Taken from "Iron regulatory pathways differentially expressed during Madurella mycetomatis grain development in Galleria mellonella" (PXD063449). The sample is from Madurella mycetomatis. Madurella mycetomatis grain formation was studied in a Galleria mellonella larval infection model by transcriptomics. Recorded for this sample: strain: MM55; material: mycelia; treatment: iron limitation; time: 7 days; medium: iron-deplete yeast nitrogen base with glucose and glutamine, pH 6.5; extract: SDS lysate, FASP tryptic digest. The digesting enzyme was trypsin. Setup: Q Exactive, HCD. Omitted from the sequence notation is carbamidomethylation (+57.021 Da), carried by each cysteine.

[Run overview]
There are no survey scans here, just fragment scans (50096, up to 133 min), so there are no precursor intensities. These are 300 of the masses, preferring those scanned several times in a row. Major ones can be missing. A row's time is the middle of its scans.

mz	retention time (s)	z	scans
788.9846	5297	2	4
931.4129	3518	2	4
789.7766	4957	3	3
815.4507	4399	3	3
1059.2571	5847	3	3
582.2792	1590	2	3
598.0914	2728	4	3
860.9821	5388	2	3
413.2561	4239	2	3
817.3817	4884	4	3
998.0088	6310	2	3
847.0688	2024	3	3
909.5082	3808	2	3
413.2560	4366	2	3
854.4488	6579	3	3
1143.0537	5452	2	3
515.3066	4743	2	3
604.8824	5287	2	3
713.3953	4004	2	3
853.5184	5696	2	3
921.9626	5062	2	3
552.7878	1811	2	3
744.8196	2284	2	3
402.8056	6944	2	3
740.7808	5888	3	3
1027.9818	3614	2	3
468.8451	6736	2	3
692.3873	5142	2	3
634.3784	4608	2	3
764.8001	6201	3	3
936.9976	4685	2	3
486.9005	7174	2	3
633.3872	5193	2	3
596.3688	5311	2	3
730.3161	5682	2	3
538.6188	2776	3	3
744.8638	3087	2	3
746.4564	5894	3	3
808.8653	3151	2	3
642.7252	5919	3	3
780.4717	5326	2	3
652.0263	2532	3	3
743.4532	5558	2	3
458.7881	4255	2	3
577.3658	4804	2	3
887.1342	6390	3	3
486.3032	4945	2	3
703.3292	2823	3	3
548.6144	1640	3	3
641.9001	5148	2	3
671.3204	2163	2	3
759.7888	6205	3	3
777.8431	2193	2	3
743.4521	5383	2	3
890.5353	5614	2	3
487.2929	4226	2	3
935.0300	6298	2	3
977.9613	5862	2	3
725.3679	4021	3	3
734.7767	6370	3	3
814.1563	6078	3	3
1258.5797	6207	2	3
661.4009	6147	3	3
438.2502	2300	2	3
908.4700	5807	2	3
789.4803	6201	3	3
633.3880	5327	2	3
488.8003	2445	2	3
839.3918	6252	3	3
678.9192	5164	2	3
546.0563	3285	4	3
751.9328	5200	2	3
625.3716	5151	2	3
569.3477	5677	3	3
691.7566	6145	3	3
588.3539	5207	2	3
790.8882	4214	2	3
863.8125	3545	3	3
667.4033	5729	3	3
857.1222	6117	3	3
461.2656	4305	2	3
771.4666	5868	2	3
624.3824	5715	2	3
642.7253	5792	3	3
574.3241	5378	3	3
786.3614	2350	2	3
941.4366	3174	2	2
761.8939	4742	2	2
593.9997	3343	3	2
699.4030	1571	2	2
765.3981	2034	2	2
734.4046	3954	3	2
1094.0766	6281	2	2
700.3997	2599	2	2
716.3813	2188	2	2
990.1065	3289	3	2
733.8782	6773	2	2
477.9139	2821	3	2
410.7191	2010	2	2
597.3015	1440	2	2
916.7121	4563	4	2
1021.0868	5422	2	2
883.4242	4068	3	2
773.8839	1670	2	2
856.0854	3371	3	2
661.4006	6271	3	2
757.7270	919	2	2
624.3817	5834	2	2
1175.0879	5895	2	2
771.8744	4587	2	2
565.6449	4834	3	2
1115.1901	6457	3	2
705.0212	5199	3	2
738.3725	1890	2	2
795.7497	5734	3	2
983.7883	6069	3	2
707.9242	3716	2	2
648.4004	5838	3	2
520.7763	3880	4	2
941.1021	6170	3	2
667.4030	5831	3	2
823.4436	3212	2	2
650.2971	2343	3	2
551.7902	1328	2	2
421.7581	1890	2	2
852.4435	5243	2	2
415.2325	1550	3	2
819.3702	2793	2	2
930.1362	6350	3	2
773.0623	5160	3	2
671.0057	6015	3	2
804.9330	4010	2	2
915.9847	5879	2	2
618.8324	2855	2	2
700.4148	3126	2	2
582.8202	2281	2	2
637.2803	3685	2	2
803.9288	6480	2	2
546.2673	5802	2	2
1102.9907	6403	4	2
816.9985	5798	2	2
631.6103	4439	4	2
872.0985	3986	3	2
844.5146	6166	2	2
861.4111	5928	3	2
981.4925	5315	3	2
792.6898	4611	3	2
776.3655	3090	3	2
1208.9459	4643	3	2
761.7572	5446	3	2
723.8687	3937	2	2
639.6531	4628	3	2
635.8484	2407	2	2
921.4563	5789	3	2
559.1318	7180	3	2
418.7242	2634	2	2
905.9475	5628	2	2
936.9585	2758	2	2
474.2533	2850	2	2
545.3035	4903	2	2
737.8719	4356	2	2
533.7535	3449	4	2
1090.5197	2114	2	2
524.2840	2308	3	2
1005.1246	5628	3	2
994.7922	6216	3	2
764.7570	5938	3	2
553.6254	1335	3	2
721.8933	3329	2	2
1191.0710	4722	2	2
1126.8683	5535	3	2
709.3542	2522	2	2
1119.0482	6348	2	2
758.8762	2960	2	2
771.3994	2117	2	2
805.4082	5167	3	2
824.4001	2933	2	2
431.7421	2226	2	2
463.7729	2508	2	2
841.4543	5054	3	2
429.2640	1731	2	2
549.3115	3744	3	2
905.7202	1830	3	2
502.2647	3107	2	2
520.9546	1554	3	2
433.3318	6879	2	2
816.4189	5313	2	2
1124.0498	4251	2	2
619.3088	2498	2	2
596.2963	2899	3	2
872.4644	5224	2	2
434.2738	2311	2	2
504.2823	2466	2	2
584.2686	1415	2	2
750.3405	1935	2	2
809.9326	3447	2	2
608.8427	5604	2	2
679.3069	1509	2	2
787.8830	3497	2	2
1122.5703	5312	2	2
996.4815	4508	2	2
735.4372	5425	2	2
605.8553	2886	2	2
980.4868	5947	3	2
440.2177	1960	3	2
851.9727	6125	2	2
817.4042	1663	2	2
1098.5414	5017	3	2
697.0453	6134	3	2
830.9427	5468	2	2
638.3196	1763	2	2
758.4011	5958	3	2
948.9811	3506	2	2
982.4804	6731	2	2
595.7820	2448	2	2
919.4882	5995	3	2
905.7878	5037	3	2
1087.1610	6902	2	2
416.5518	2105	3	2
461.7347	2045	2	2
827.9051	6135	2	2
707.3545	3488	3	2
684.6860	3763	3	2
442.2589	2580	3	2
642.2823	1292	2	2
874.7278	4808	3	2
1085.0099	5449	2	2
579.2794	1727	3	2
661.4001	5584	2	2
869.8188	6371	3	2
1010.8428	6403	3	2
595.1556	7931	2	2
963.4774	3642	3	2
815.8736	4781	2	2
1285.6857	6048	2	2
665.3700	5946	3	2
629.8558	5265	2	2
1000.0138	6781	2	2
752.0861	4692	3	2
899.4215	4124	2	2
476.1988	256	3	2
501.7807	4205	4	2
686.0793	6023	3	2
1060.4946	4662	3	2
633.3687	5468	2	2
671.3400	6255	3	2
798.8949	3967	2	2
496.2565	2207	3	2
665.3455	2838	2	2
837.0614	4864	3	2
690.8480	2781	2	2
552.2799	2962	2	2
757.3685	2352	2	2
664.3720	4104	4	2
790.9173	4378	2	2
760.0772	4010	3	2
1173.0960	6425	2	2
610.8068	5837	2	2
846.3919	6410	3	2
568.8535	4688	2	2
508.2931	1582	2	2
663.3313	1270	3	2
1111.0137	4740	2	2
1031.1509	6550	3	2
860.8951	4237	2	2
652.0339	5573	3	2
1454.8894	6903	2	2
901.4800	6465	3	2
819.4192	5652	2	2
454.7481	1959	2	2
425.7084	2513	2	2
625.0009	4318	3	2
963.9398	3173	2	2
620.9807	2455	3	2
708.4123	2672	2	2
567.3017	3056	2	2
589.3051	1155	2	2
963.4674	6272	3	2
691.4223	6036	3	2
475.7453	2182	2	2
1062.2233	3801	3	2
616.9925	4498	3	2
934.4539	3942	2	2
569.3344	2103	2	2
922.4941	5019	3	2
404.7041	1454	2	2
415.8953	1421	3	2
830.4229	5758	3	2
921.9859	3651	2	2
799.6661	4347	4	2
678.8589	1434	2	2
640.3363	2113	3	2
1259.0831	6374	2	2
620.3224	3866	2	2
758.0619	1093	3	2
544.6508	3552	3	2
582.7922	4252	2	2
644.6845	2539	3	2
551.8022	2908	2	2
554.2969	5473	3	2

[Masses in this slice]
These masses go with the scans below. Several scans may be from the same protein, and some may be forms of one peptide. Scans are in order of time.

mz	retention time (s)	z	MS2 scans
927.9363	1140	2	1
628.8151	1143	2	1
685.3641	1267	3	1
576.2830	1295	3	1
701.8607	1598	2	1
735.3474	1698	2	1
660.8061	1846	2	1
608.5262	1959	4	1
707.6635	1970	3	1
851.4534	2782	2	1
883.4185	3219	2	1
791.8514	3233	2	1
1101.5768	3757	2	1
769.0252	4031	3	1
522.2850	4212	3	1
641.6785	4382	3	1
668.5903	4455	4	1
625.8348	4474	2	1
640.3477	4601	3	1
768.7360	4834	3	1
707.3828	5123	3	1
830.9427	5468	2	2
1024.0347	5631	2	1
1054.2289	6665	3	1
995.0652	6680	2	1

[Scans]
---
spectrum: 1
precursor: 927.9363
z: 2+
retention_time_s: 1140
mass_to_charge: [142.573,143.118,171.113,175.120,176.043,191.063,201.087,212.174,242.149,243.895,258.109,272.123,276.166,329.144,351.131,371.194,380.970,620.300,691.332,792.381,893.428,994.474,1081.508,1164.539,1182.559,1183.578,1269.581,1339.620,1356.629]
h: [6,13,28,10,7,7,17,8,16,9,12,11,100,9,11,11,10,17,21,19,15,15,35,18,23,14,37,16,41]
Best hit: VAAEQSSTSTTTAGTADTR
Assignment confidence: near certain, 99%
Competing matches: none found
Source protein: PAB1-binding protein 1 (MMYC01_207936, A0A175W4R5)
Peak labels: y1 (175.120) | y2 (276.166) | y6 (620.300) | y7 (691.332) | y8 (792.381) | y9 (893.428) | y10 (994.474) | y11 (1081.508) | y12 (1182.559) | y13 (1269.581) | y14 (1356.629) | b2 (171.113) | b3 (242.149) | b4 (371.194) | b12 (1164.539) | y14-NH3 (1339.620) | a2 (143.118) | int. AE (201.087) | int. EQ (258.109) | int. AAE (272.123) | int. AEQ (329.144)

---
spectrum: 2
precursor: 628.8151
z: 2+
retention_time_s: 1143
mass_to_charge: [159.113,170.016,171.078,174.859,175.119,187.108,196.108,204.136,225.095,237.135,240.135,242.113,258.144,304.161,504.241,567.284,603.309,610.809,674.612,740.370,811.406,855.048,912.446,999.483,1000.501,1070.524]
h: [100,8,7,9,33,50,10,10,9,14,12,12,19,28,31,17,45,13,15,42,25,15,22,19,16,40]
Best hit: SVASTAHVAEER
Assignment confidence: near certain, 99%
Competing matches: none found
Source protein: PAB1-binding protein 1 (MMYC01_207936, A0A175W4R5)
Peak labels: y1 (175.119) | y2 (304.161) | y4 (504.241) | y5 (603.309) | y6 (740.370) | y7 (811.406) | y8 (912.446) | y9 (999.483) | y10 (1070.524) | b2 (187.108) | b3 (258.144) | b3-H2O (240.135) | a2 (159.113) | int. HV (237.135)

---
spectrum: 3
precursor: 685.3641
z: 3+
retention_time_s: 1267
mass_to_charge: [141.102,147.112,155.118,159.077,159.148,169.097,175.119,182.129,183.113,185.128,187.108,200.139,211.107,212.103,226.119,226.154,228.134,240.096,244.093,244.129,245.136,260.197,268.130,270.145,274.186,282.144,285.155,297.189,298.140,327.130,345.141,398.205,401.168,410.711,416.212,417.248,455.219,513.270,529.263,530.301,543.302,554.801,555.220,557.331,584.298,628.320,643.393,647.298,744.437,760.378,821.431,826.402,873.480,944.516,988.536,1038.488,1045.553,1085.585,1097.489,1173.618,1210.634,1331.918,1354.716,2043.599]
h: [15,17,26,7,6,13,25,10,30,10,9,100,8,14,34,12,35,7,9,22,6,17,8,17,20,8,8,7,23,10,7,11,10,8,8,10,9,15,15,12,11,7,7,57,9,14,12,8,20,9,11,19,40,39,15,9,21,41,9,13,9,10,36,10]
Best hit: NLGTADKPATPSTDKPAELK
Assignment confidence: very likely, 90%
Competing matches: none found
Source protein: PAB1-binding protein 1 (MMYC01_207936, A0A175W4R5)
Peak labels: y1 (147.112) | y2 (260.197) | y5 (557.331) | y9 (988.536) | y10 (1085.585) | y10++ (543.302) | y13 (1354.716) | b2 (228.134) | b3 (285.155) | b2-NH3 (211.107) | b3-NH3 (268.130) | a2 (200.139) | int. PAT (270.145) | int. PAE (298.140) | int. GTAD (345.141) | int. PSTD (401.168) | int. PSTDK (529.263)
Apparently also in the isolation window: KADTPKDQQTAETIQNIR, 3+, precursor 686.36. Ions: y1 (175.119) | b4 (416.212) | b5 (513.270) | y5 (643.393) | y6 (744.437) | y7 (873.480) | y8 (944.516) | y10 (1173.618)

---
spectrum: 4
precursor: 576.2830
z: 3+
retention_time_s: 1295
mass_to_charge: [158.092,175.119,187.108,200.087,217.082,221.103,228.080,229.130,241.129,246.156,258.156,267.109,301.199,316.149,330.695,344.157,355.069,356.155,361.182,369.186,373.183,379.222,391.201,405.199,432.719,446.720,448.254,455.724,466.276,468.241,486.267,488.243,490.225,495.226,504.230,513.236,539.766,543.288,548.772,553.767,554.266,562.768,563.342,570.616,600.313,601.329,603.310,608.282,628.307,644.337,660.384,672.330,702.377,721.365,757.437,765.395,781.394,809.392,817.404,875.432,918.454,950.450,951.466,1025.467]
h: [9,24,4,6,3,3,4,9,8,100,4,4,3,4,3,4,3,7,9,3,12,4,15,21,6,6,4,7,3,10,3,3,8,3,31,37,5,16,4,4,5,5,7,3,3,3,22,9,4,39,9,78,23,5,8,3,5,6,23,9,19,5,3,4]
Best hit: TRDLGEHTDVIEDAR
Assignment confidence: near certain, 99%
Competing matches: none found
Source protein: Protein DJ-1 (MMYC01_208956, A0A175VSX9)
Peak labels: y1 (175.119) | y2 (246.156) | y3 (361.182) | y4 (490.225) | y5 (603.310) | y6 (702.377) | y7 (817.404) | y8 (918.454) | b2 (258.156) | b3 (373.183) | b4 (486.267) | b5 (543.288) | b6 (672.330) | b7 (809.392) | b7++ (405.199) | b8++ (455.724) | b9 (1025.467) | b9++ (513.236) | b10++ (562.768) | y1-NH3 (158.092) | y2-NH3 (229.130) | y3-NH3 (344.157) | b2-NH3 (241.129) | b3-NH3 (356.155) | b8-H2O++ (446.720) | b9-H2O++ (504.230) | b10-H2O++ (553.767) | a6 (644.337) | a7 (781.394) | int. TD (217.082) | int. EH (267.109) | int. TDV (316.149) | b10-H2O++ 13C (554.266)

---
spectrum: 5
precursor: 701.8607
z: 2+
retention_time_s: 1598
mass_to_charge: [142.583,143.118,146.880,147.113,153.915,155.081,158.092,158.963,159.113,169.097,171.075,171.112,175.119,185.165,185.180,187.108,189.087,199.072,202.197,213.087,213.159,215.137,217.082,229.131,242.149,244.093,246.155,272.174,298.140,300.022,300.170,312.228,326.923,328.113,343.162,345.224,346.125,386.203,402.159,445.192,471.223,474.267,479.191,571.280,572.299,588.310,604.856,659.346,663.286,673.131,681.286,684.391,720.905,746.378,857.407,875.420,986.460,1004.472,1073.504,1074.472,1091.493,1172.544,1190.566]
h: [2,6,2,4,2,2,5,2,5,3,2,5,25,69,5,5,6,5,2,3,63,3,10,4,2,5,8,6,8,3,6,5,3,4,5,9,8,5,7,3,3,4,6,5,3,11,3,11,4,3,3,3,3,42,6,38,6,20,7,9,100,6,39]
Best hit: VLVSEESANEVAR
Assignment confidence: near certain, 99%
Competing matches: none found
Source protein: Protein DJ-1 (MMYC01_208956, A0A175VSX9)
Peak labels: y1 (175.119) | y2 (246.155) | y3 (345.224) | y4 (474.267) | y5 (588.310) | y6 (659.346) | y7 (746.378) | y8 (875.420) | y9 (1004.472) | y10 (1091.493) | y11 (1190.566) | b2 (213.159) | b3 (312.228) | y1-NH3 (158.092) | y2-NH3 (229.131) | y5-NH3 (571.280) | y8-H2O (857.407) | y9-H2O (986.460) | y10-NH3 (1074.472) | y11-H2O (1172.544) | a2 (185.165) | int. VA-CO (143.118) | int. VS-CO (159.113) | int. VS-H2O (169.097) | int. VA (171.112) | int. VS (187.108) | int. SE-CO (189.087) | int. SE-H2O (199.072) | int. SE (217.082) | int. NE (244.093) | int. SEE-H2O (328.113) | int. NEV (343.162) | int. SEE (346.125) | int. ESAN (402.159) | int. VSEE (445.192)

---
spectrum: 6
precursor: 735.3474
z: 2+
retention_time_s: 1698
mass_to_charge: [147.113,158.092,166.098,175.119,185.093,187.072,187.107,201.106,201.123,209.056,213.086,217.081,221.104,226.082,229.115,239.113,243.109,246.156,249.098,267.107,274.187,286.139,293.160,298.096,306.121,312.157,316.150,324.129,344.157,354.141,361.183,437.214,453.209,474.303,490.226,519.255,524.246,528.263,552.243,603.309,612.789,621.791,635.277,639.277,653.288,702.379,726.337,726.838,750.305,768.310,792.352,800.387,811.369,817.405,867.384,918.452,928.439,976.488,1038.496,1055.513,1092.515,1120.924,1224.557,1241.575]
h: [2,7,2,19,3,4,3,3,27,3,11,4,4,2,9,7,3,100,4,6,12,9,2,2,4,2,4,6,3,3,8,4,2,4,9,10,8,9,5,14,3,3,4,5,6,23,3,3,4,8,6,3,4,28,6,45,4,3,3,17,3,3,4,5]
Against scan 4, this peptide measures about 257.15 Da lighter. The peaks in common include that scan's y1, y2, y3, y4, y5, y6, y7 and y8. Moved by the same mass: scan 4's b5 to 286.139 (b3 here), b7 to 552.243 (b5 here), b9 to 768.310 (b7 here).
Best hit: DLGEHTDVIEDAR
Assignment confidence: near certain, 99%
Competing matches: none found
Source protein: Protein DJ-1 (MMYC01_208956, A0A175VSX9)
Peak labels: y1 (175.119) | y2 (246.156) | y3 (361.183) | y4 (490.226) | y5 (603.309) | y6 (702.379) | y7 (817.405) | y8 (918.452) | y9 (1055.513) | y9++ (528.263) | y11 (1241.575) | b3 (286.139) | b5 (552.243) | b6 (653.288) | b7 (768.310) | b8 (867.384) | y1-NH3 (158.092) | y3-NH3 (344.157) | y9-H2O++ (519.255) | b6-H2O (635.277) | b7-H2O (750.305) | a2 (201.123) | a5 (524.246) | p-H2O++ (726.337) | p-NH3++ (726.838) | int. GE (187.072) | int. TD (217.081) | int. HT-H2O (221.104) | int. HT (239.113) | int. EH-H2O (249.098) | int. EH (267.107) | int. GEH-H2O (306.121) | int. TDV (316.150) | int. GEH (324.129) | int. HTD (354.141) | int. LGEH (437.214) | int. HTDV (453.209)

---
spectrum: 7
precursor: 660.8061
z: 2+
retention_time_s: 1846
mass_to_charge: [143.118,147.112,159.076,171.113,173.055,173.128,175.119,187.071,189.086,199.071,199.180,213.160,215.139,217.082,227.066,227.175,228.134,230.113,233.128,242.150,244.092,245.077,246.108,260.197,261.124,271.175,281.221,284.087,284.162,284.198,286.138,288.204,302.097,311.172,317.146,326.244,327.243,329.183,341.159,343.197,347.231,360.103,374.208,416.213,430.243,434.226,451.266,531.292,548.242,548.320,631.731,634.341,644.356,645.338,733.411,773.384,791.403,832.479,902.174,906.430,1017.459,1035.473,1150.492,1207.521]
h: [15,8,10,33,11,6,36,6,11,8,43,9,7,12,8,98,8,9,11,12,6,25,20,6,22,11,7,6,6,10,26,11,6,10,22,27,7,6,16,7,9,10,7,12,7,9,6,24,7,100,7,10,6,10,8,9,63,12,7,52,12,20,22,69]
Best hit: LGDEDENPYIR
Assignment confidence: near certain, 99%
Competing matches: none found
Source protein: Protein DJ-1 (MMYC01_208956, A0A175VSX9)
Peak labels: y1 (175.119) | y2 (288.204) | y3 (451.266) | y4 (548.320) | y6 (791.403) | y7 (906.430) | y8 (1035.473) | y9 (1150.492) | y10 (1207.521) | b2 (171.113) | b3 (286.138) | y2-NH3 (271.175) | y4-NH3 (531.292) | y5-NH3 (645.338) | y8-H2O (1017.459) | a2 (143.118) | int. GD (173.055) | int. DE-CO (217.082) | int. DE-H2O (227.066) | int. PY-CO (233.128) | int. EN (244.092) | int. DE (245.077) | int. PY (261.124) | int. GDE-H2O (284.087) | int. GDE (302.097) | int. DED (360.103) | int. PYI (374.208)

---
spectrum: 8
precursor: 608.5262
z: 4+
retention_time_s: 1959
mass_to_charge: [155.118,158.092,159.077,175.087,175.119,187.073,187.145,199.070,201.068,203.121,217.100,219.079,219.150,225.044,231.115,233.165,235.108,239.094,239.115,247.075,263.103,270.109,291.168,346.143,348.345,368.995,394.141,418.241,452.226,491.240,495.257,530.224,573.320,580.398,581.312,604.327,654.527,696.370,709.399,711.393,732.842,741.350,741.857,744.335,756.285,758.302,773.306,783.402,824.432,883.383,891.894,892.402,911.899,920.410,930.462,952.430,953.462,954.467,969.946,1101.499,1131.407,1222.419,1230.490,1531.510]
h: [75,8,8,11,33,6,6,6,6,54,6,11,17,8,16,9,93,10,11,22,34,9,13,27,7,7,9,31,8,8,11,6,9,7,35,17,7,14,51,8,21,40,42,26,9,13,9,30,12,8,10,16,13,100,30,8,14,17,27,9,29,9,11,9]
Best hit: VMDFVGGEDQRDEEDKYSGVR
Assignment confidence: near certain, 99%
Competing matches: none found
Source protein: PAB1-binding protein 1 (MMYC01_207936, A0A175W4R5)
Peak labels: y1 (175.119) | y4 (418.241) | y5 (581.312) | y6 (709.399) | y7 (824.432) | y8 (953.462) | y12++ (741.350) | y15++ (891.894) | y16++ (920.410) | y17++ (969.946) | b2 (231.115) | b3 (346.143) | y1-NH3 (158.092) | y12-NH3++ (732.842) | y15-NH3++ (883.383) | y16-NH3++ (911.899) | a2 (203.121) | int. GE-CO (159.077) | int. GE (187.073) | int. MD-CO (219.079) | int. DF-CO (235.108) | int. MD (247.075) | int. DF (263.103) | int. MDF (394.141) | int. RDEE (530.224) | y12++ 13C (741.857) | y15++ 13C (892.402) | y8 13C (954.467)

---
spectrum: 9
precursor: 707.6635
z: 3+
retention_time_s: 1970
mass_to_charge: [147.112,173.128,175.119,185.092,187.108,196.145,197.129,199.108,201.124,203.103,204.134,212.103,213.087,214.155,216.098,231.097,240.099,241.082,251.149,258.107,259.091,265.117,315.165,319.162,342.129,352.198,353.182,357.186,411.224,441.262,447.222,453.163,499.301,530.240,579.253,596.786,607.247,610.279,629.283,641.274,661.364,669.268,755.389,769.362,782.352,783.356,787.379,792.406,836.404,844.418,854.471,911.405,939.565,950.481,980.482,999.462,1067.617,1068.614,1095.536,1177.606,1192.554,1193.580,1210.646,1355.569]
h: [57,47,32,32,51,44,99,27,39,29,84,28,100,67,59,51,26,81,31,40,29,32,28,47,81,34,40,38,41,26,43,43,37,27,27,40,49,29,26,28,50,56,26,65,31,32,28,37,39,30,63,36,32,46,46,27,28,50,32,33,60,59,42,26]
Best hit: QLQEETEAPDSTMHLTYK
Assignment confidence: very likely, 90%
Competing matches: none found
Source protein: PAB1-binding protein 1 (MMYC01_207936, A0A175W4R5)
Peak labels: y1 (147.112) | y3 (411.224) | y5 (661.364) | y6 (792.406) | y8 (980.482) | y10 (1192.554) | y10++ (596.786) | b3-H2O (352.198) | b3-NH3 (353.182) | b5-H2O (610.279) | b8-H2O (911.405) | a2 (214.155) | int. PDSTMH (669.268)

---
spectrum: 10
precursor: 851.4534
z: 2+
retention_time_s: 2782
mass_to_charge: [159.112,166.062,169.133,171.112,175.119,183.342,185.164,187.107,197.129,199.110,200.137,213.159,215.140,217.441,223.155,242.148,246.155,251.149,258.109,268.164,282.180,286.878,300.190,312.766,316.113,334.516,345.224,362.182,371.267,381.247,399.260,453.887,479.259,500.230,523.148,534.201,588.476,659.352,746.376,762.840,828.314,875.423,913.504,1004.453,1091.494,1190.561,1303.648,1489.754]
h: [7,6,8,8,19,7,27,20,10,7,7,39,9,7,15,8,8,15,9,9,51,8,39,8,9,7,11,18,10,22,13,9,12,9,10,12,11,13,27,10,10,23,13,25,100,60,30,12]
Against scan 5, this peptide measures about 299.19 Da heavier. Recurring here: scan 5's y2, y3, y6, y7, y8, y9, y10 and y11.
Best hit: LVSVLVSEESANEVAR
Assignment confidence: near certain, 99%
Competing matches: none found
Source protein: Protein DJ-1 (MMYC01_208956, A0A175VSX9)
Peak labels: y1 (175.119) | y2 (246.155) | y3 (345.224) | y6 (659.352) | y7 (746.376) | y8 (875.423) | y9 (1004.453) | y10 (1091.494) | y11 (1190.561) | y12 (1303.648) | y14 (1489.754) | b2 (213.159) | b3 (300.190) | b4 (399.260) | b3-H2O (282.180) | b4-H2O (381.247) | a2 (185.164) | a4 (371.267) | int. VS-CO (159.112) | int. VA (171.112) | int. VS (187.107)

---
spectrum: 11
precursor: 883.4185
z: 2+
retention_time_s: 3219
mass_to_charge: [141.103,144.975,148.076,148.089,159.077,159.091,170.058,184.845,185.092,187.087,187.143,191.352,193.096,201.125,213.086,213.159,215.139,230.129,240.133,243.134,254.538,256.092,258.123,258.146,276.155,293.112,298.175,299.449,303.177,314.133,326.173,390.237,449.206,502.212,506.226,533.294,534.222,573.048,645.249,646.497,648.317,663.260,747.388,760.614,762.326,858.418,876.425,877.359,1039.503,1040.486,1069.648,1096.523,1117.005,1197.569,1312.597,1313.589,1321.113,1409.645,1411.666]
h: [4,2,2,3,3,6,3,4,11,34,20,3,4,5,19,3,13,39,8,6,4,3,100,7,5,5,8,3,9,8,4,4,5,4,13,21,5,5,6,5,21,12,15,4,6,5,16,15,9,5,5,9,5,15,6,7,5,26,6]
Best hit: AWVPDTGYEVDGSLEK
Assignment confidence: near certain, 99%
Competing matches: none found
Source protein: PAB1-binding protein 1 (MMYC01_207936, A0A175W4R5)
Peak labels: y2 (276.155) | y5 (533.294) | y6 (648.317) | y7 (747.388) | y8 (876.425) | y9 (1039.503) | y10 (1096.523) | y11 (1197.569) | y12 (1312.597) | y13 (1409.645) | b2 (258.123) | y2-H2O (258.146) | y8-H2O (858.418) | a2 (230.129) | int. TG (159.077) | int. PD-CO (185.092) | int. SL (201.125) | int. PD (213.086) | int. LE-CO (215.139) | int. LE (243.134) | int. YE (293.112) | int. PDT (314.133) | int. GYEV (449.206) | int. PDTGY (534.222) | int. PDTGYE (663.260) | imm. W (159.091)

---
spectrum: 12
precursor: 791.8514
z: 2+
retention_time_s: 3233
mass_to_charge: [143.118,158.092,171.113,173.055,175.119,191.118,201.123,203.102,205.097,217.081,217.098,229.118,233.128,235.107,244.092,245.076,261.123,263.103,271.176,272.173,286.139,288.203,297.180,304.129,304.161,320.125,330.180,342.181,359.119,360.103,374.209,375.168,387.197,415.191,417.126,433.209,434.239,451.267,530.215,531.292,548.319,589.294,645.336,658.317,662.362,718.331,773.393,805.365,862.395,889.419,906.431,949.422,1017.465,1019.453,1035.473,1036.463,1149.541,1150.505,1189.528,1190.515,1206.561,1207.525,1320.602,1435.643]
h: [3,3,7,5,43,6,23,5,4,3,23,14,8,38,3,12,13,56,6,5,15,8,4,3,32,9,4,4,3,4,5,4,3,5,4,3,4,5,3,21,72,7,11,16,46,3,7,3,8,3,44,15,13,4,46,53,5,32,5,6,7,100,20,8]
Compared with scan 7, this peptide measures about 262.09 Da heavier. Shared peaks include scan 7's y1, y2, y3, y4, y7, y8, y9 and y10. Shifted by that mass: that scan's b2 to 433.209 (b4 here).
Best hit: FDLGDEDENPYIR
Assignment confidence: near certain, 99%
Competing matches: none found
Source protein: Protein DJ-1 (MMYC01_208956, A0A175VSX9)
Peak labels: y1 (175.119) | y2 (288.203) | y3 (451.267) | y4 (548.319) | y5 (662.362) | y7 (906.431) | y8 (1035.473) | y9 (1150.505) | y10 (1207.525) | y11 (1320.602) | y12 (1435.643) | b2 (263.103) | b4 (433.209) | y1-NH3 (158.092) | y2-NH3 (271.176) | y3-NH3 (434.239) | y4-NH3 (531.292) | y5-NH3 (645.336) | y6-H2O (773.393) | y6-H2O++ (387.197) | y8-H2O (1017.465) | a2 (235.107) | int. LG-CO (143.118) | int. LG (171.113) | int. GD (173.055) | int. DL-CO (201.123) | int. DE-CO (217.081) | int. DL (229.118) | int. PY-CO (233.128) | int. EN (244.092) | int. DE (245.076) | int. PY (261.123) | int. DLG (286.139) | int. DEN (359.119) | int. DED (360.103) | int. PYI (374.209) | int. NPY (375.168) | int. GDED (417.126)

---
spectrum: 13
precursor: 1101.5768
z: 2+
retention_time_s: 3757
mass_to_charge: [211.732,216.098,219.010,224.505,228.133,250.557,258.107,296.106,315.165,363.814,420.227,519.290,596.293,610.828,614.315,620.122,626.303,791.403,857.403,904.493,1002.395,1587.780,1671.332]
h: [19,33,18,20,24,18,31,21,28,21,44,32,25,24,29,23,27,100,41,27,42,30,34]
Best hit: AGESQVLSEQGVIIGSQVSWK
Assignment confidence: very likely, 90%
Competing matches: none found
Source protein: Protein DJ-1 (MMYC01_208956, A0A175VSX9)
Peak labels: y3 (420.227) | y4 (519.290) | y7 (791.403) | y8 (904.493) | b3 (258.107) | int. SQV (315.165)

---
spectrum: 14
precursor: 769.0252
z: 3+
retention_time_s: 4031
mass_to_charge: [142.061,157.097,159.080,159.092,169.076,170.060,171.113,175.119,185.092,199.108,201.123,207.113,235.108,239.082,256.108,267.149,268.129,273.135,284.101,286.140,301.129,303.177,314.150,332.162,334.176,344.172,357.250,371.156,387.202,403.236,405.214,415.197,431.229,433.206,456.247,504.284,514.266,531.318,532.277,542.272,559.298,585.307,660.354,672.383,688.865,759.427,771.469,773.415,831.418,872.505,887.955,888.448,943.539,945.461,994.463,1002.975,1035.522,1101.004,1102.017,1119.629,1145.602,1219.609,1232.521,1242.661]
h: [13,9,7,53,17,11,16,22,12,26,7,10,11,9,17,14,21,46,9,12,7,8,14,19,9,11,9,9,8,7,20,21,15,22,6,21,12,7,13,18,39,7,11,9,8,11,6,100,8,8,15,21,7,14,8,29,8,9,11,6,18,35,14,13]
Best hit: NWDDNDGIRPSFDTLPTWR
Assignment confidence: near certain, 99%
Competing matches: none found
Source protein: PAB1-binding protein 1 (MMYC01_207936, A0A175W4R5)
Peak labels: y1 (175.119) | y4 (559.298) | y5 (672.383) | y7 (888.448) | y8 (1035.522) | y10 (1219.609) | y15++ (887.955) | y16++ (945.461) | y17++ (1002.975) | b2 (301.129) | y2-NH3 (344.172) | y4-NH3 (542.272) | y17-NH3++ (994.463) | b2-NH3 (284.101) | a2 (273.135) | int. PS-CO (157.097) | int. GI (171.113) | int. PS (185.092) | int. PT (199.108) | int. SF-CO (207.113) | int. SF (235.108) | int. DGI (286.140) | int. PSF-H2O (314.150) | int. PSF (332.162) | imm. W (159.092)

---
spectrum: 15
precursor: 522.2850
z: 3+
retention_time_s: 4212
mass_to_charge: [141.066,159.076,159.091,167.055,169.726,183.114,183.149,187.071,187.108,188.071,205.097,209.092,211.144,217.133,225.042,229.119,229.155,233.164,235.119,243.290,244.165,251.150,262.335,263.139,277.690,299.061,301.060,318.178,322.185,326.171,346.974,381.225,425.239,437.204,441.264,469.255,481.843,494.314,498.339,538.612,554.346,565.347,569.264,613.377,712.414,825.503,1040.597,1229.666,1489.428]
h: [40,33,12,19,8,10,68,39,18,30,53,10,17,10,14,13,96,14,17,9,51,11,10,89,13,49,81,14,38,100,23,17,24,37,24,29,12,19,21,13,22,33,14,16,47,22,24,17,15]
Best hit: ADEPIDVLFALHPK
Assignment confidence: near certain, 99%
Competing matches: none found
Source protein: Protein DJ-1 (MMYC01_208956, A0A175VSX9)
Peak labels: y2 (244.165) | y3 (381.225) | y4 (494.314) | y5 (565.347) | y6 (712.414) | y7 (825.503) | b2 (187.071) | a2 (159.076)

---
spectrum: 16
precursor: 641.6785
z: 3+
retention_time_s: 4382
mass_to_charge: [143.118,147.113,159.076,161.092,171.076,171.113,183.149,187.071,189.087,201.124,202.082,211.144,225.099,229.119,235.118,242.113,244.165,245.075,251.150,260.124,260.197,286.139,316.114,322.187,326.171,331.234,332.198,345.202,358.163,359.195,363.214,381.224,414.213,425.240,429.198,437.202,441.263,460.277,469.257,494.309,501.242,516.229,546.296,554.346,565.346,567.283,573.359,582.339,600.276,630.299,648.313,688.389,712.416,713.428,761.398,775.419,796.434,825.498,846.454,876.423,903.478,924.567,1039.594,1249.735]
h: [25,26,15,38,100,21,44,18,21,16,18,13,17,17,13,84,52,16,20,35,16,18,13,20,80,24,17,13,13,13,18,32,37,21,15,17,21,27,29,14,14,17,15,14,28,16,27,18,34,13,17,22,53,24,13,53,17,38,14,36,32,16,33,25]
Compared with scan 15, this peptide measures about 358.18 Da heavier. The peaks in common include that scan's y2, y3, y4, y5, y6 and y7.
Best hit: TSAVADEPIDVLFALHPK
Assignment confidence: near certain, 99%
Competing matches: none found
Source protein: Protein DJ-1 (MMYC01_208956, A0A175VSX9)
Peak labels: y1 (147.113) | y2 (244.165) | y3 (381.224) | y4 (494.309) | y5 (565.346) | y6 (712.416) | y7 (825.498) | y8 (924.567) | y9 (1039.594) | y11 (1249.735) | b2 (189.087) | b3 (260.124) | b4 (359.195) | y3-H2O (363.214) | b2-H2O (171.076) | b3-H2O (242.113) | a2 (161.092) | int. VAD (286.139) | int. ADE (316.114) | int. ALH (322.187) | int. PID (326.171) | int. LFA (332.198) | int. PIDV (425.240) | int. FALH (469.257)
Apparently also in the isolation window: YLHSFLDFGASDIEALK, 3+, precursor 642.66. Ions: y2 (260.197) | y3 (331.234) | b3 (414.213) | y4 (460.277) | b4 (501.242) | y5 (573.359) | b5 (648.313) | y6 (688.389) | b6 (761.398) | y7 (775.419) | y8 (846.454) | b7 (876.423) | y9 (903.478)

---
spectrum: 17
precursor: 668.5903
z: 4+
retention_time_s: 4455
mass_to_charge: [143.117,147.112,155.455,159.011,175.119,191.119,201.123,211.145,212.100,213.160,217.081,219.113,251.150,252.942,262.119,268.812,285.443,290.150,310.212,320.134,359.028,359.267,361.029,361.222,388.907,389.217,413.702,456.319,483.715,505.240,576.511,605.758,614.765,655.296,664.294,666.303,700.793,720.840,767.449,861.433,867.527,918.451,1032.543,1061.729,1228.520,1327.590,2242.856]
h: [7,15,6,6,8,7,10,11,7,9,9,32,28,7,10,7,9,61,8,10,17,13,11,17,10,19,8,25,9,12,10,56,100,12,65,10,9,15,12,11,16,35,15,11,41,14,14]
Best hit: EAHERLDDFDVLVVLGGNSDEVLK picked at isotope +2
Assignment confidence: very likely, 90%
Competing matches: none found
Source protein: Protein DJ-1 (MMYC01_208956, A0A175VSX9)
Peak labels: y1 (147.112) | y3 (359.267) | y8 (861.433) | y9 (918.451) | b8++ (483.715) | b10 (1228.520) | b10++ (614.765) | b11 (1327.590) | b11++ (664.294) | b12++ (720.840) | b3-H2O (320.134) | b10-H2O++ (605.758) | b11-H2O++ (655.296) | int. VL (213.160)

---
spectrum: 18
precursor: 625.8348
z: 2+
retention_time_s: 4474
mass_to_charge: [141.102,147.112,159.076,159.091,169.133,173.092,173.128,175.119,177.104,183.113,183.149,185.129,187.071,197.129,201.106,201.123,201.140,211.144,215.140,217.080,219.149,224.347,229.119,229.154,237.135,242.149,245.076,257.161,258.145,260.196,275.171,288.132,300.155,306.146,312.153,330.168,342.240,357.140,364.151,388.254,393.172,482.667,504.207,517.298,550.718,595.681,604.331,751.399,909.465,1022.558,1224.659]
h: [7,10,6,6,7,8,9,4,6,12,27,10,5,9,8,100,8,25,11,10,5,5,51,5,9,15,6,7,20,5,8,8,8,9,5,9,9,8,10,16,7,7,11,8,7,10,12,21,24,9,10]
Best hit: DLISAFSELQK
Assignment confidence: near certain, 99%
Competing matches: none found
Source protein: Protein DJ-1 (MMYC01_208956, A0A175VSX9)
Peak labels: y1 (147.112) | y2 (275.171) | y3 (388.254) | y4 (517.298) | y5 (604.331) | y6 (751.399) | y8 (909.465) | y9 (1022.558) | b2 (229.119) | y2-H2O (257.161) | y2-NH3 (258.145) | a2 (201.123) | int. SA (159.076) | int. SE (217.080) | int. LQ (242.149) | int. SAF (306.146) | int. SEL-H2O (312.153) | int. SEL (330.168) | int. FSE (364.151)

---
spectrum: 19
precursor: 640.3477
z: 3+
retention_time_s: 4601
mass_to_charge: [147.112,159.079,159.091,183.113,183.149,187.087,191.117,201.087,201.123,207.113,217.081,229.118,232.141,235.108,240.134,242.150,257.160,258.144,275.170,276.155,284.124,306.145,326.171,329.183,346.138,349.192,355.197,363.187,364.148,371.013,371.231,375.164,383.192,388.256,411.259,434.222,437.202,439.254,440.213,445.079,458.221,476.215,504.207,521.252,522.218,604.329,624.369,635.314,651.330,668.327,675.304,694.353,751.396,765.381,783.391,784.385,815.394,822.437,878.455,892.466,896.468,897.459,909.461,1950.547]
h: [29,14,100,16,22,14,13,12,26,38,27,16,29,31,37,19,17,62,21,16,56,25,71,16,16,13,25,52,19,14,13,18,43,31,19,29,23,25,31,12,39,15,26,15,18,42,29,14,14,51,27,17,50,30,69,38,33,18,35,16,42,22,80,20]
Best hit: EKAEPLDLISAFSELQK picked at isotope +1
Assignment confidence: near certain, 99%
Competing matches: none found
Source protein: Protein DJ-1 (MMYC01_208956, A0A175VSX9)
Peak labels: y1 (147.112) | y2 (275.170) | y3 (388.256) | y5 (604.329) | y6 (751.396) | y7 (822.437) | y8 (909.461) | b2 (258.144) | b3 (329.183) | b4 (458.221) | b7 (783.391) | b8 (896.468) | y2-H2O (257.160) | y3-NH3 (371.231) | b2-H2O (240.134) | b4-H2O (440.213) | b6-NH3 (651.330) | b6-NH3++ (326.171) | b7-H2O (765.381) | b7-H2O++ (383.192) | b8-H2O (878.455) | int. IS-H2O (183.113) | int. AE (201.087) | int. IS (201.123) | int. FS-CO (207.113) | int. SE (217.081) | int. LD (229.118) | int. FS (235.108) | int. LQ (242.150) | int. SAF (306.145) | int. FSE-H2O (346.138) | int. FSE (364.148) | int. PLDL (439.254)

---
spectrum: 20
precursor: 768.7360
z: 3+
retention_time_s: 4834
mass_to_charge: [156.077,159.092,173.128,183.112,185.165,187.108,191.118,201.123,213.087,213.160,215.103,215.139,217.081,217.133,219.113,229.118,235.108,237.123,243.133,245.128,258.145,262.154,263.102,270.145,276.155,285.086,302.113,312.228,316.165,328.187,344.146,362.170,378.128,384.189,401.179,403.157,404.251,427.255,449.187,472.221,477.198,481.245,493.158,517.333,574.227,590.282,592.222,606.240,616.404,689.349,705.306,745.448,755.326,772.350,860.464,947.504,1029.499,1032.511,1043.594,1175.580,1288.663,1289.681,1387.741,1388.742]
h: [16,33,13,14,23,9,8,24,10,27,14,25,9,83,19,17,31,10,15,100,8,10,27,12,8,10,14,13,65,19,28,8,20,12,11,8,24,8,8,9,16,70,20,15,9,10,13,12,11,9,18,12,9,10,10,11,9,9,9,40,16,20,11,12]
Best hit: LDDFDVLVVLGGNSDEVLKEK
Assignment confidence: near certain, 99%
Competing matches: none found
Source protein: Protein DJ-1 (MMYC01_208956, A0A175VSX9)
Peak labels: y2 (276.155) | y3 (404.251) | y4 (517.333) | y5 (616.404) | y6 (745.448) | y7 (860.464) | y8 (947.504) | y11 (1175.580) | y12 (1288.663) | y13 (1387.741) | b2 (229.118) | b3 (344.146) | b5 (606.240) | b6 (705.306) | y2-H2O (258.145) | a2 (201.123) | int. VLV (312.228) | int. DVL (328.187) | int. FDV (362.170) | int. DDF (378.128) | int. DVLV (427.255) | int. DFDV (477.198) | int. DDFD (493.158) | y13 13C (1388.742)

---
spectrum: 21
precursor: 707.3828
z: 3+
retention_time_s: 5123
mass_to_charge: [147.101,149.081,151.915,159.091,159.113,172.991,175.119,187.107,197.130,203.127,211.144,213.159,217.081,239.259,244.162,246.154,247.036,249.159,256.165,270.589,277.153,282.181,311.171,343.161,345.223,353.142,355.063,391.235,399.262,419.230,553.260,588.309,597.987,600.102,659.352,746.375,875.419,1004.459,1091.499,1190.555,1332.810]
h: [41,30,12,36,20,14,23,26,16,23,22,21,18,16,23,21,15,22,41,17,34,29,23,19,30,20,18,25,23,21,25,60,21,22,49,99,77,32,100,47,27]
Compared with scan 10, the neutral mass is about 418.23 Da heavier. Recurring here: that scan's y2, y3, y6, y7, y8, y9, y10 and y11.
Best hit: AALYLVSVLVSEESANEVAR
Assignment confidence: very likely, 90%
Competing matches: none found
Source protein: Protein DJ-1 (MMYC01_208956, A0A175VSX9)
Peak labels: y1 (175.119) | y2 (246.154) | y3 (345.223) | y5 (588.309) | y6 (659.352) | y7 (746.375) | y8 (875.419) | y9 (1004.459) | y10 (1091.499) | y11 (1190.555) | b3 (256.165) | b4 (419.230) | a4 (391.235) | int. VS-CO (159.113) | int. VS (187.107) | int. LV (213.159) | int. SE (217.081) | int. LY-CO (249.159) | int. LY (277.153) | int. NEV (343.161) | int. LVSV (399.262)

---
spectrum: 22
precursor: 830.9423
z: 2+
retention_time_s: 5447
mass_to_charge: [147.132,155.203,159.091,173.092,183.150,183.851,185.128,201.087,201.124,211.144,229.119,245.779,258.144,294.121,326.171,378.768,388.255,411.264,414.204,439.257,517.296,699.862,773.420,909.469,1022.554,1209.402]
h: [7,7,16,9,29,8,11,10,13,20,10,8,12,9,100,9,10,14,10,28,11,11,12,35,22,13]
Compared with scan 18, the neutral mass is about 410.22 Da heavier. The peaks in common include that scan's y3, y4, y8 and y9.
Best hit: AEPLDLISAFSELQK
Assignment confidence: very likely, 90%
Competing matches: none found
Source protein: Protein DJ-1 (MMYC01_208956, A0A175VSX9)
Peak labels: y3 (388.255) | y4 (517.296) | y8 (909.469) | y9 (1022.554) | b2 (201.087) | y2-NH3 (258.144) | a2 (173.092) | int. PLD (326.171) | int. PLDL (439.257)

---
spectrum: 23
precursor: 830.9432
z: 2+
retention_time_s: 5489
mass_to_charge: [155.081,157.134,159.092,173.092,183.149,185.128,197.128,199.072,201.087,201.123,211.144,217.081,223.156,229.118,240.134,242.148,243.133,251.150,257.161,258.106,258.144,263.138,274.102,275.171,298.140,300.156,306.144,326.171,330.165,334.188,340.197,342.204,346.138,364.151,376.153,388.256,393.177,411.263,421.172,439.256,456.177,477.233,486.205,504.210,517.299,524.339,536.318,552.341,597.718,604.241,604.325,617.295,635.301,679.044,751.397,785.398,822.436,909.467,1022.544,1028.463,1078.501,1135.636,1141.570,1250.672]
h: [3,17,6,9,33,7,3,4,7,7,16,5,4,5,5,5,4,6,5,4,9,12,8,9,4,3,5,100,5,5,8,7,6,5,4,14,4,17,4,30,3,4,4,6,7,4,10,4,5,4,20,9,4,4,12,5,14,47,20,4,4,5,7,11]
The same precursor as scan 22. Shared peaks include that scan's b2, y3, y4, y8 and y9.
Best hit: AEPLDLISAFSELQK
Assignment confidence: near certain, 99%
Competing matches: none found
Source protein: Protein DJ-1 (MMYC01_208956, A0A175VSX9)
Peak labels: y2 (275.171) | y3 (388.256) | y4 (517.299) | y5 (604.325) | y6 (751.397) | y7 (822.436) | y8 (909.467) | y9 (1022.544) | y10 (1135.636) | y11 (1250.672) | b2 (201.087) | b3 (298.140) | y2-H2O (257.161) | y2-NH3 (258.144) | a2 (173.092) | int. SAF (306.144) | int. PLD (326.171) | int. SEL (330.165) | int. LDL (342.204) | int. FSE-H2O (346.138) | int. FSE (364.151) | int. SAFS (393.177) | int. PLDL (439.256) | int. FSEL (477.233) | int. PLDLI (552.341)

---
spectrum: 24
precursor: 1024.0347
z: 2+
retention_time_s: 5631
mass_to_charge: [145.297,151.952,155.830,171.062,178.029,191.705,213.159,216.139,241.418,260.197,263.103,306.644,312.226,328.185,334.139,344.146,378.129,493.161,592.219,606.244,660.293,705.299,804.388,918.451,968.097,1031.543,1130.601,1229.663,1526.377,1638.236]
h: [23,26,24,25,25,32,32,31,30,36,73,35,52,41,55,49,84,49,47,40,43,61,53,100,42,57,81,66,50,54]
Against scan 20, the neutral mass is about 257.13 Da lighter. The peaks in common include that scan's b3, b5 and b6. Moved by the same mass: scan 20's y4 to 260.197 (y2 here), y11 to 918.451 (y9 here), y12 to 1031.543 (y10 here), y13 to 1130.601 (y11 here).
Best hit: LDDFDVLVVLGGNSDEVLK
Assignment confidence: very likely, 90%
Competing matches: none found
Source protein: Protein DJ-1 (MMYC01_208956, A0A175VSX9)
Peak labels: y2 (260.197) | y9 (918.451) | y10 (1031.543) | y11 (1130.601) | y12 (1229.663) | b3 (344.146) | b5 (606.244) | b6 (705.299) | int. VLV (312.226) | int. DVL (328.185) | int. DDF (378.129)

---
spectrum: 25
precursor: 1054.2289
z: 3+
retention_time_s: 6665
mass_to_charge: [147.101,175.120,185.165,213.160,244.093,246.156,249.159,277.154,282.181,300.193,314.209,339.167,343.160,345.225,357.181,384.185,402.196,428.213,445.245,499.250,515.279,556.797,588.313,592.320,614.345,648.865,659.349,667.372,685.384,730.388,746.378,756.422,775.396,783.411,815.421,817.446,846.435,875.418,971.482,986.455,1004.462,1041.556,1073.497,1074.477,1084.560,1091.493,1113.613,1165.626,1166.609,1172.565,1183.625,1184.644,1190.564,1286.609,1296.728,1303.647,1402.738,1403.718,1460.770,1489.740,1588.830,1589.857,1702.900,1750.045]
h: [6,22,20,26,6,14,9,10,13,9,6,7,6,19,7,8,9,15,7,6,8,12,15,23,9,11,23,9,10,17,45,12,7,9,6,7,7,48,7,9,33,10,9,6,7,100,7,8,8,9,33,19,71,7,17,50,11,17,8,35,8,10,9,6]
Compared with scan 21, this peptide measures about 1040.54 Da heavier. Shared peaks include scan 21's y3, y5, y6, y7, y8, y9, y10 and y11. Shifted by that mass: that scan's b3 to 1296.728 (b15 here).
Best hit: VITSGGVAAGLDAALYLVSVLVSEESANEVAR
Assignment confidence: near certain, 99%
Competing matches: none found
Source protein: Protein DJ-1 (MMYC01_208956, A0A175VSX9)
Peak labels: y1 (175.120) | y2 (246.156) | y3 (345.225) | y5 (588.313) | y6 (659.349) | y7 (746.378) | y8 (875.418) | y9 (1004.462) | y10 (1091.493) | y11 (1190.564) | y12 (1303.647) | y13 (1402.738) | y14 (1489.740) | y15 (1588.830) | b2 (213.160) | b3 (314.209) | b6 (515.279) | b7 (614.345) | b8 (685.384) | b9 (756.422) | b12 (1041.556) | b14 (1183.625) | b15 (1296.728) | y9-H2O (986.455) | y10-H2O (1073.497) | y10-NH3 (1074.477) | y11-H2O (1172.565) | y12-NH3 (1286.609) | b8-H2O (667.372) | b14-H2O (1165.626) | a2 (185.165) | int. NE (244.093) | int. LY-CO (249.159) | int. LY (277.154) | int. LVS-H2O (282.181) | int. LVS (300.193) | int. NEV (343.160)

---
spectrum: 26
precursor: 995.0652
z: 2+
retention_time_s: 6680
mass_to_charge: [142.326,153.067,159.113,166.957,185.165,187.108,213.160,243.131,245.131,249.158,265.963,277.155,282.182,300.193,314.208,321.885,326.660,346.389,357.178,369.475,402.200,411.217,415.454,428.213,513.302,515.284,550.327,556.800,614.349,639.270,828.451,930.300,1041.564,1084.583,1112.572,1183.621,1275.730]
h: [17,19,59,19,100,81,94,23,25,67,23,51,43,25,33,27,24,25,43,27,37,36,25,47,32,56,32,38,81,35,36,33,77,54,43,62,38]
Relative to scan 25, the neutral mass is about 1171.55 Da lighter. The peaks in common include that scan's b2, b3, b6, b7, b12 and b14.
Best hit: VITSGGVAAGLDAALYLVSVL
Assignment confidence: likely, 80%
Competing matches: none of these (long shot, 20%)
Source protein: Protein DJ-1 (MMYC01_208956, A0A175VSX9), if the peptide is right
Peak labels: b2 (213.160) | b3 (314.208) | b6 (515.284) | b7 (614.349) | b12 (1041.564) | b14 (1183.621) | y3-H2O (300.193) | a2 (185.165) | int. AGLD (357.178)

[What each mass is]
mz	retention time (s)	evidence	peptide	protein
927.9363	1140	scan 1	VAAEQSSTSTTTAGTADTR	PAB1-binding protein 1 (A0A175W4R5)
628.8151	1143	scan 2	SVASTAHVAEER	PAB1-binding protein 1 (A0A175W4R5)
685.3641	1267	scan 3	NLGTADKPATPSTDKPAELK	PAB1-binding protein 1 (A0A175W4R5)
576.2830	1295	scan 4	TRDLGEHTDVIEDAR	Protein DJ-1 (A0A175VSX9)
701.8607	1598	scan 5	VLVSEESANEVAR	Protein DJ-1 (A0A175VSX9)
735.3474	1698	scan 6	DLGEHTDVIEDAR	Protein DJ-1 (A0A175VSX9)
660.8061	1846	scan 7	LGDEDENPYIR	Protein DJ-1 (A0A175VSX9)
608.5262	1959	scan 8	VMDFVGGEDQRDEEDKYSGVR	PAB1-binding protein 1 (A0A175W4R5)
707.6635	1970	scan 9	QLQEETEAPDSTMHLTYK	PAB1-binding protein 1 (A0A175W4R5)
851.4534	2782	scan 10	LVSVLVSEESANEVAR	Protein DJ-1 (A0A175VSX9)
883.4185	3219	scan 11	AWVPDTGYEVDGSLEK	PAB1-binding protein 1 (A0A175W4R5)
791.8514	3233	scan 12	FDLGDEDENPYIR	Protein DJ-1 (A0A175VSX9)
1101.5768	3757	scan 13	AGESQVLSEQGVIIGSQVSWK	Protein DJ-1 (A0A175VSX9)
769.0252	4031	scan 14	NWDDNDGIRPSFDTLPTWR	PAB1-binding protein 1 (A0A175W4R5)
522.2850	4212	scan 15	ADEPIDVLFALHPK	Protein DJ-1 (A0A175VSX9)
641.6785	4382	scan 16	TSAVADEPIDVLFALHPK	Protein DJ-1 (A0A175VSX9)
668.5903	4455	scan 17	EAHERLDDFDVLVVLGGNSDEVLK picked at isotope +2	Protein DJ-1 (A0A175VSX9)
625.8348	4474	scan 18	DLISAFSELQK	Protein DJ-1 (A0A175VSX9)
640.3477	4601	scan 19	EKAEPLDLISAFSELQK picked at isotope +1	Protein DJ-1 (A0A175VSX9)
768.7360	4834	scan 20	LDDFDVLVVLGGNSDEVLKEK	Protein DJ-1 (A0A175VSX9)
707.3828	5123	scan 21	AALYLVSVLVSEESANEVAR	Protein DJ-1 (A0A175VSX9)
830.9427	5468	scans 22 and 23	AEPLDLISAFSELQK	Protein DJ-1 (A0A175VSX9)
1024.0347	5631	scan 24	LDDFDVLVVLGGNSDEVLK	Protein DJ-1 (A0A175VSX9)
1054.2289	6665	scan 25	VITSGGVAAGLDAALYLVSVLVSEESANEVAR	Protein DJ-1 (A0A175VSX9)
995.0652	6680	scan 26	VITSGGVAAGLDAALYLVSVL (uncertain)	Protein DJ-1 (A0A175VSX9), if the peptide is right

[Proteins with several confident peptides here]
- Scans 1, 2, 3, 8, 9, 11 and 14: 7 peptides of PAB1-binding protein 1 (MMYC01_207936, A0A175W4R5). These scans cover residues 196-211, 267-299, 359-378, 540-558 and 744-780 of its 1029 residues.
- Scans 4, 5, 6, 7, 10, 12, 13, 15, 16, 17, 18, 19, 20, 21, 22, 23, 24 and 25: 17 peptides of Protein DJ-1 (MMYC01_208956, A0A175VSX9). These scans cover residues 5-22, 56-117, 166-180, 188-200 and 240-271 of its 288 residues. Scan 26 may belong here too.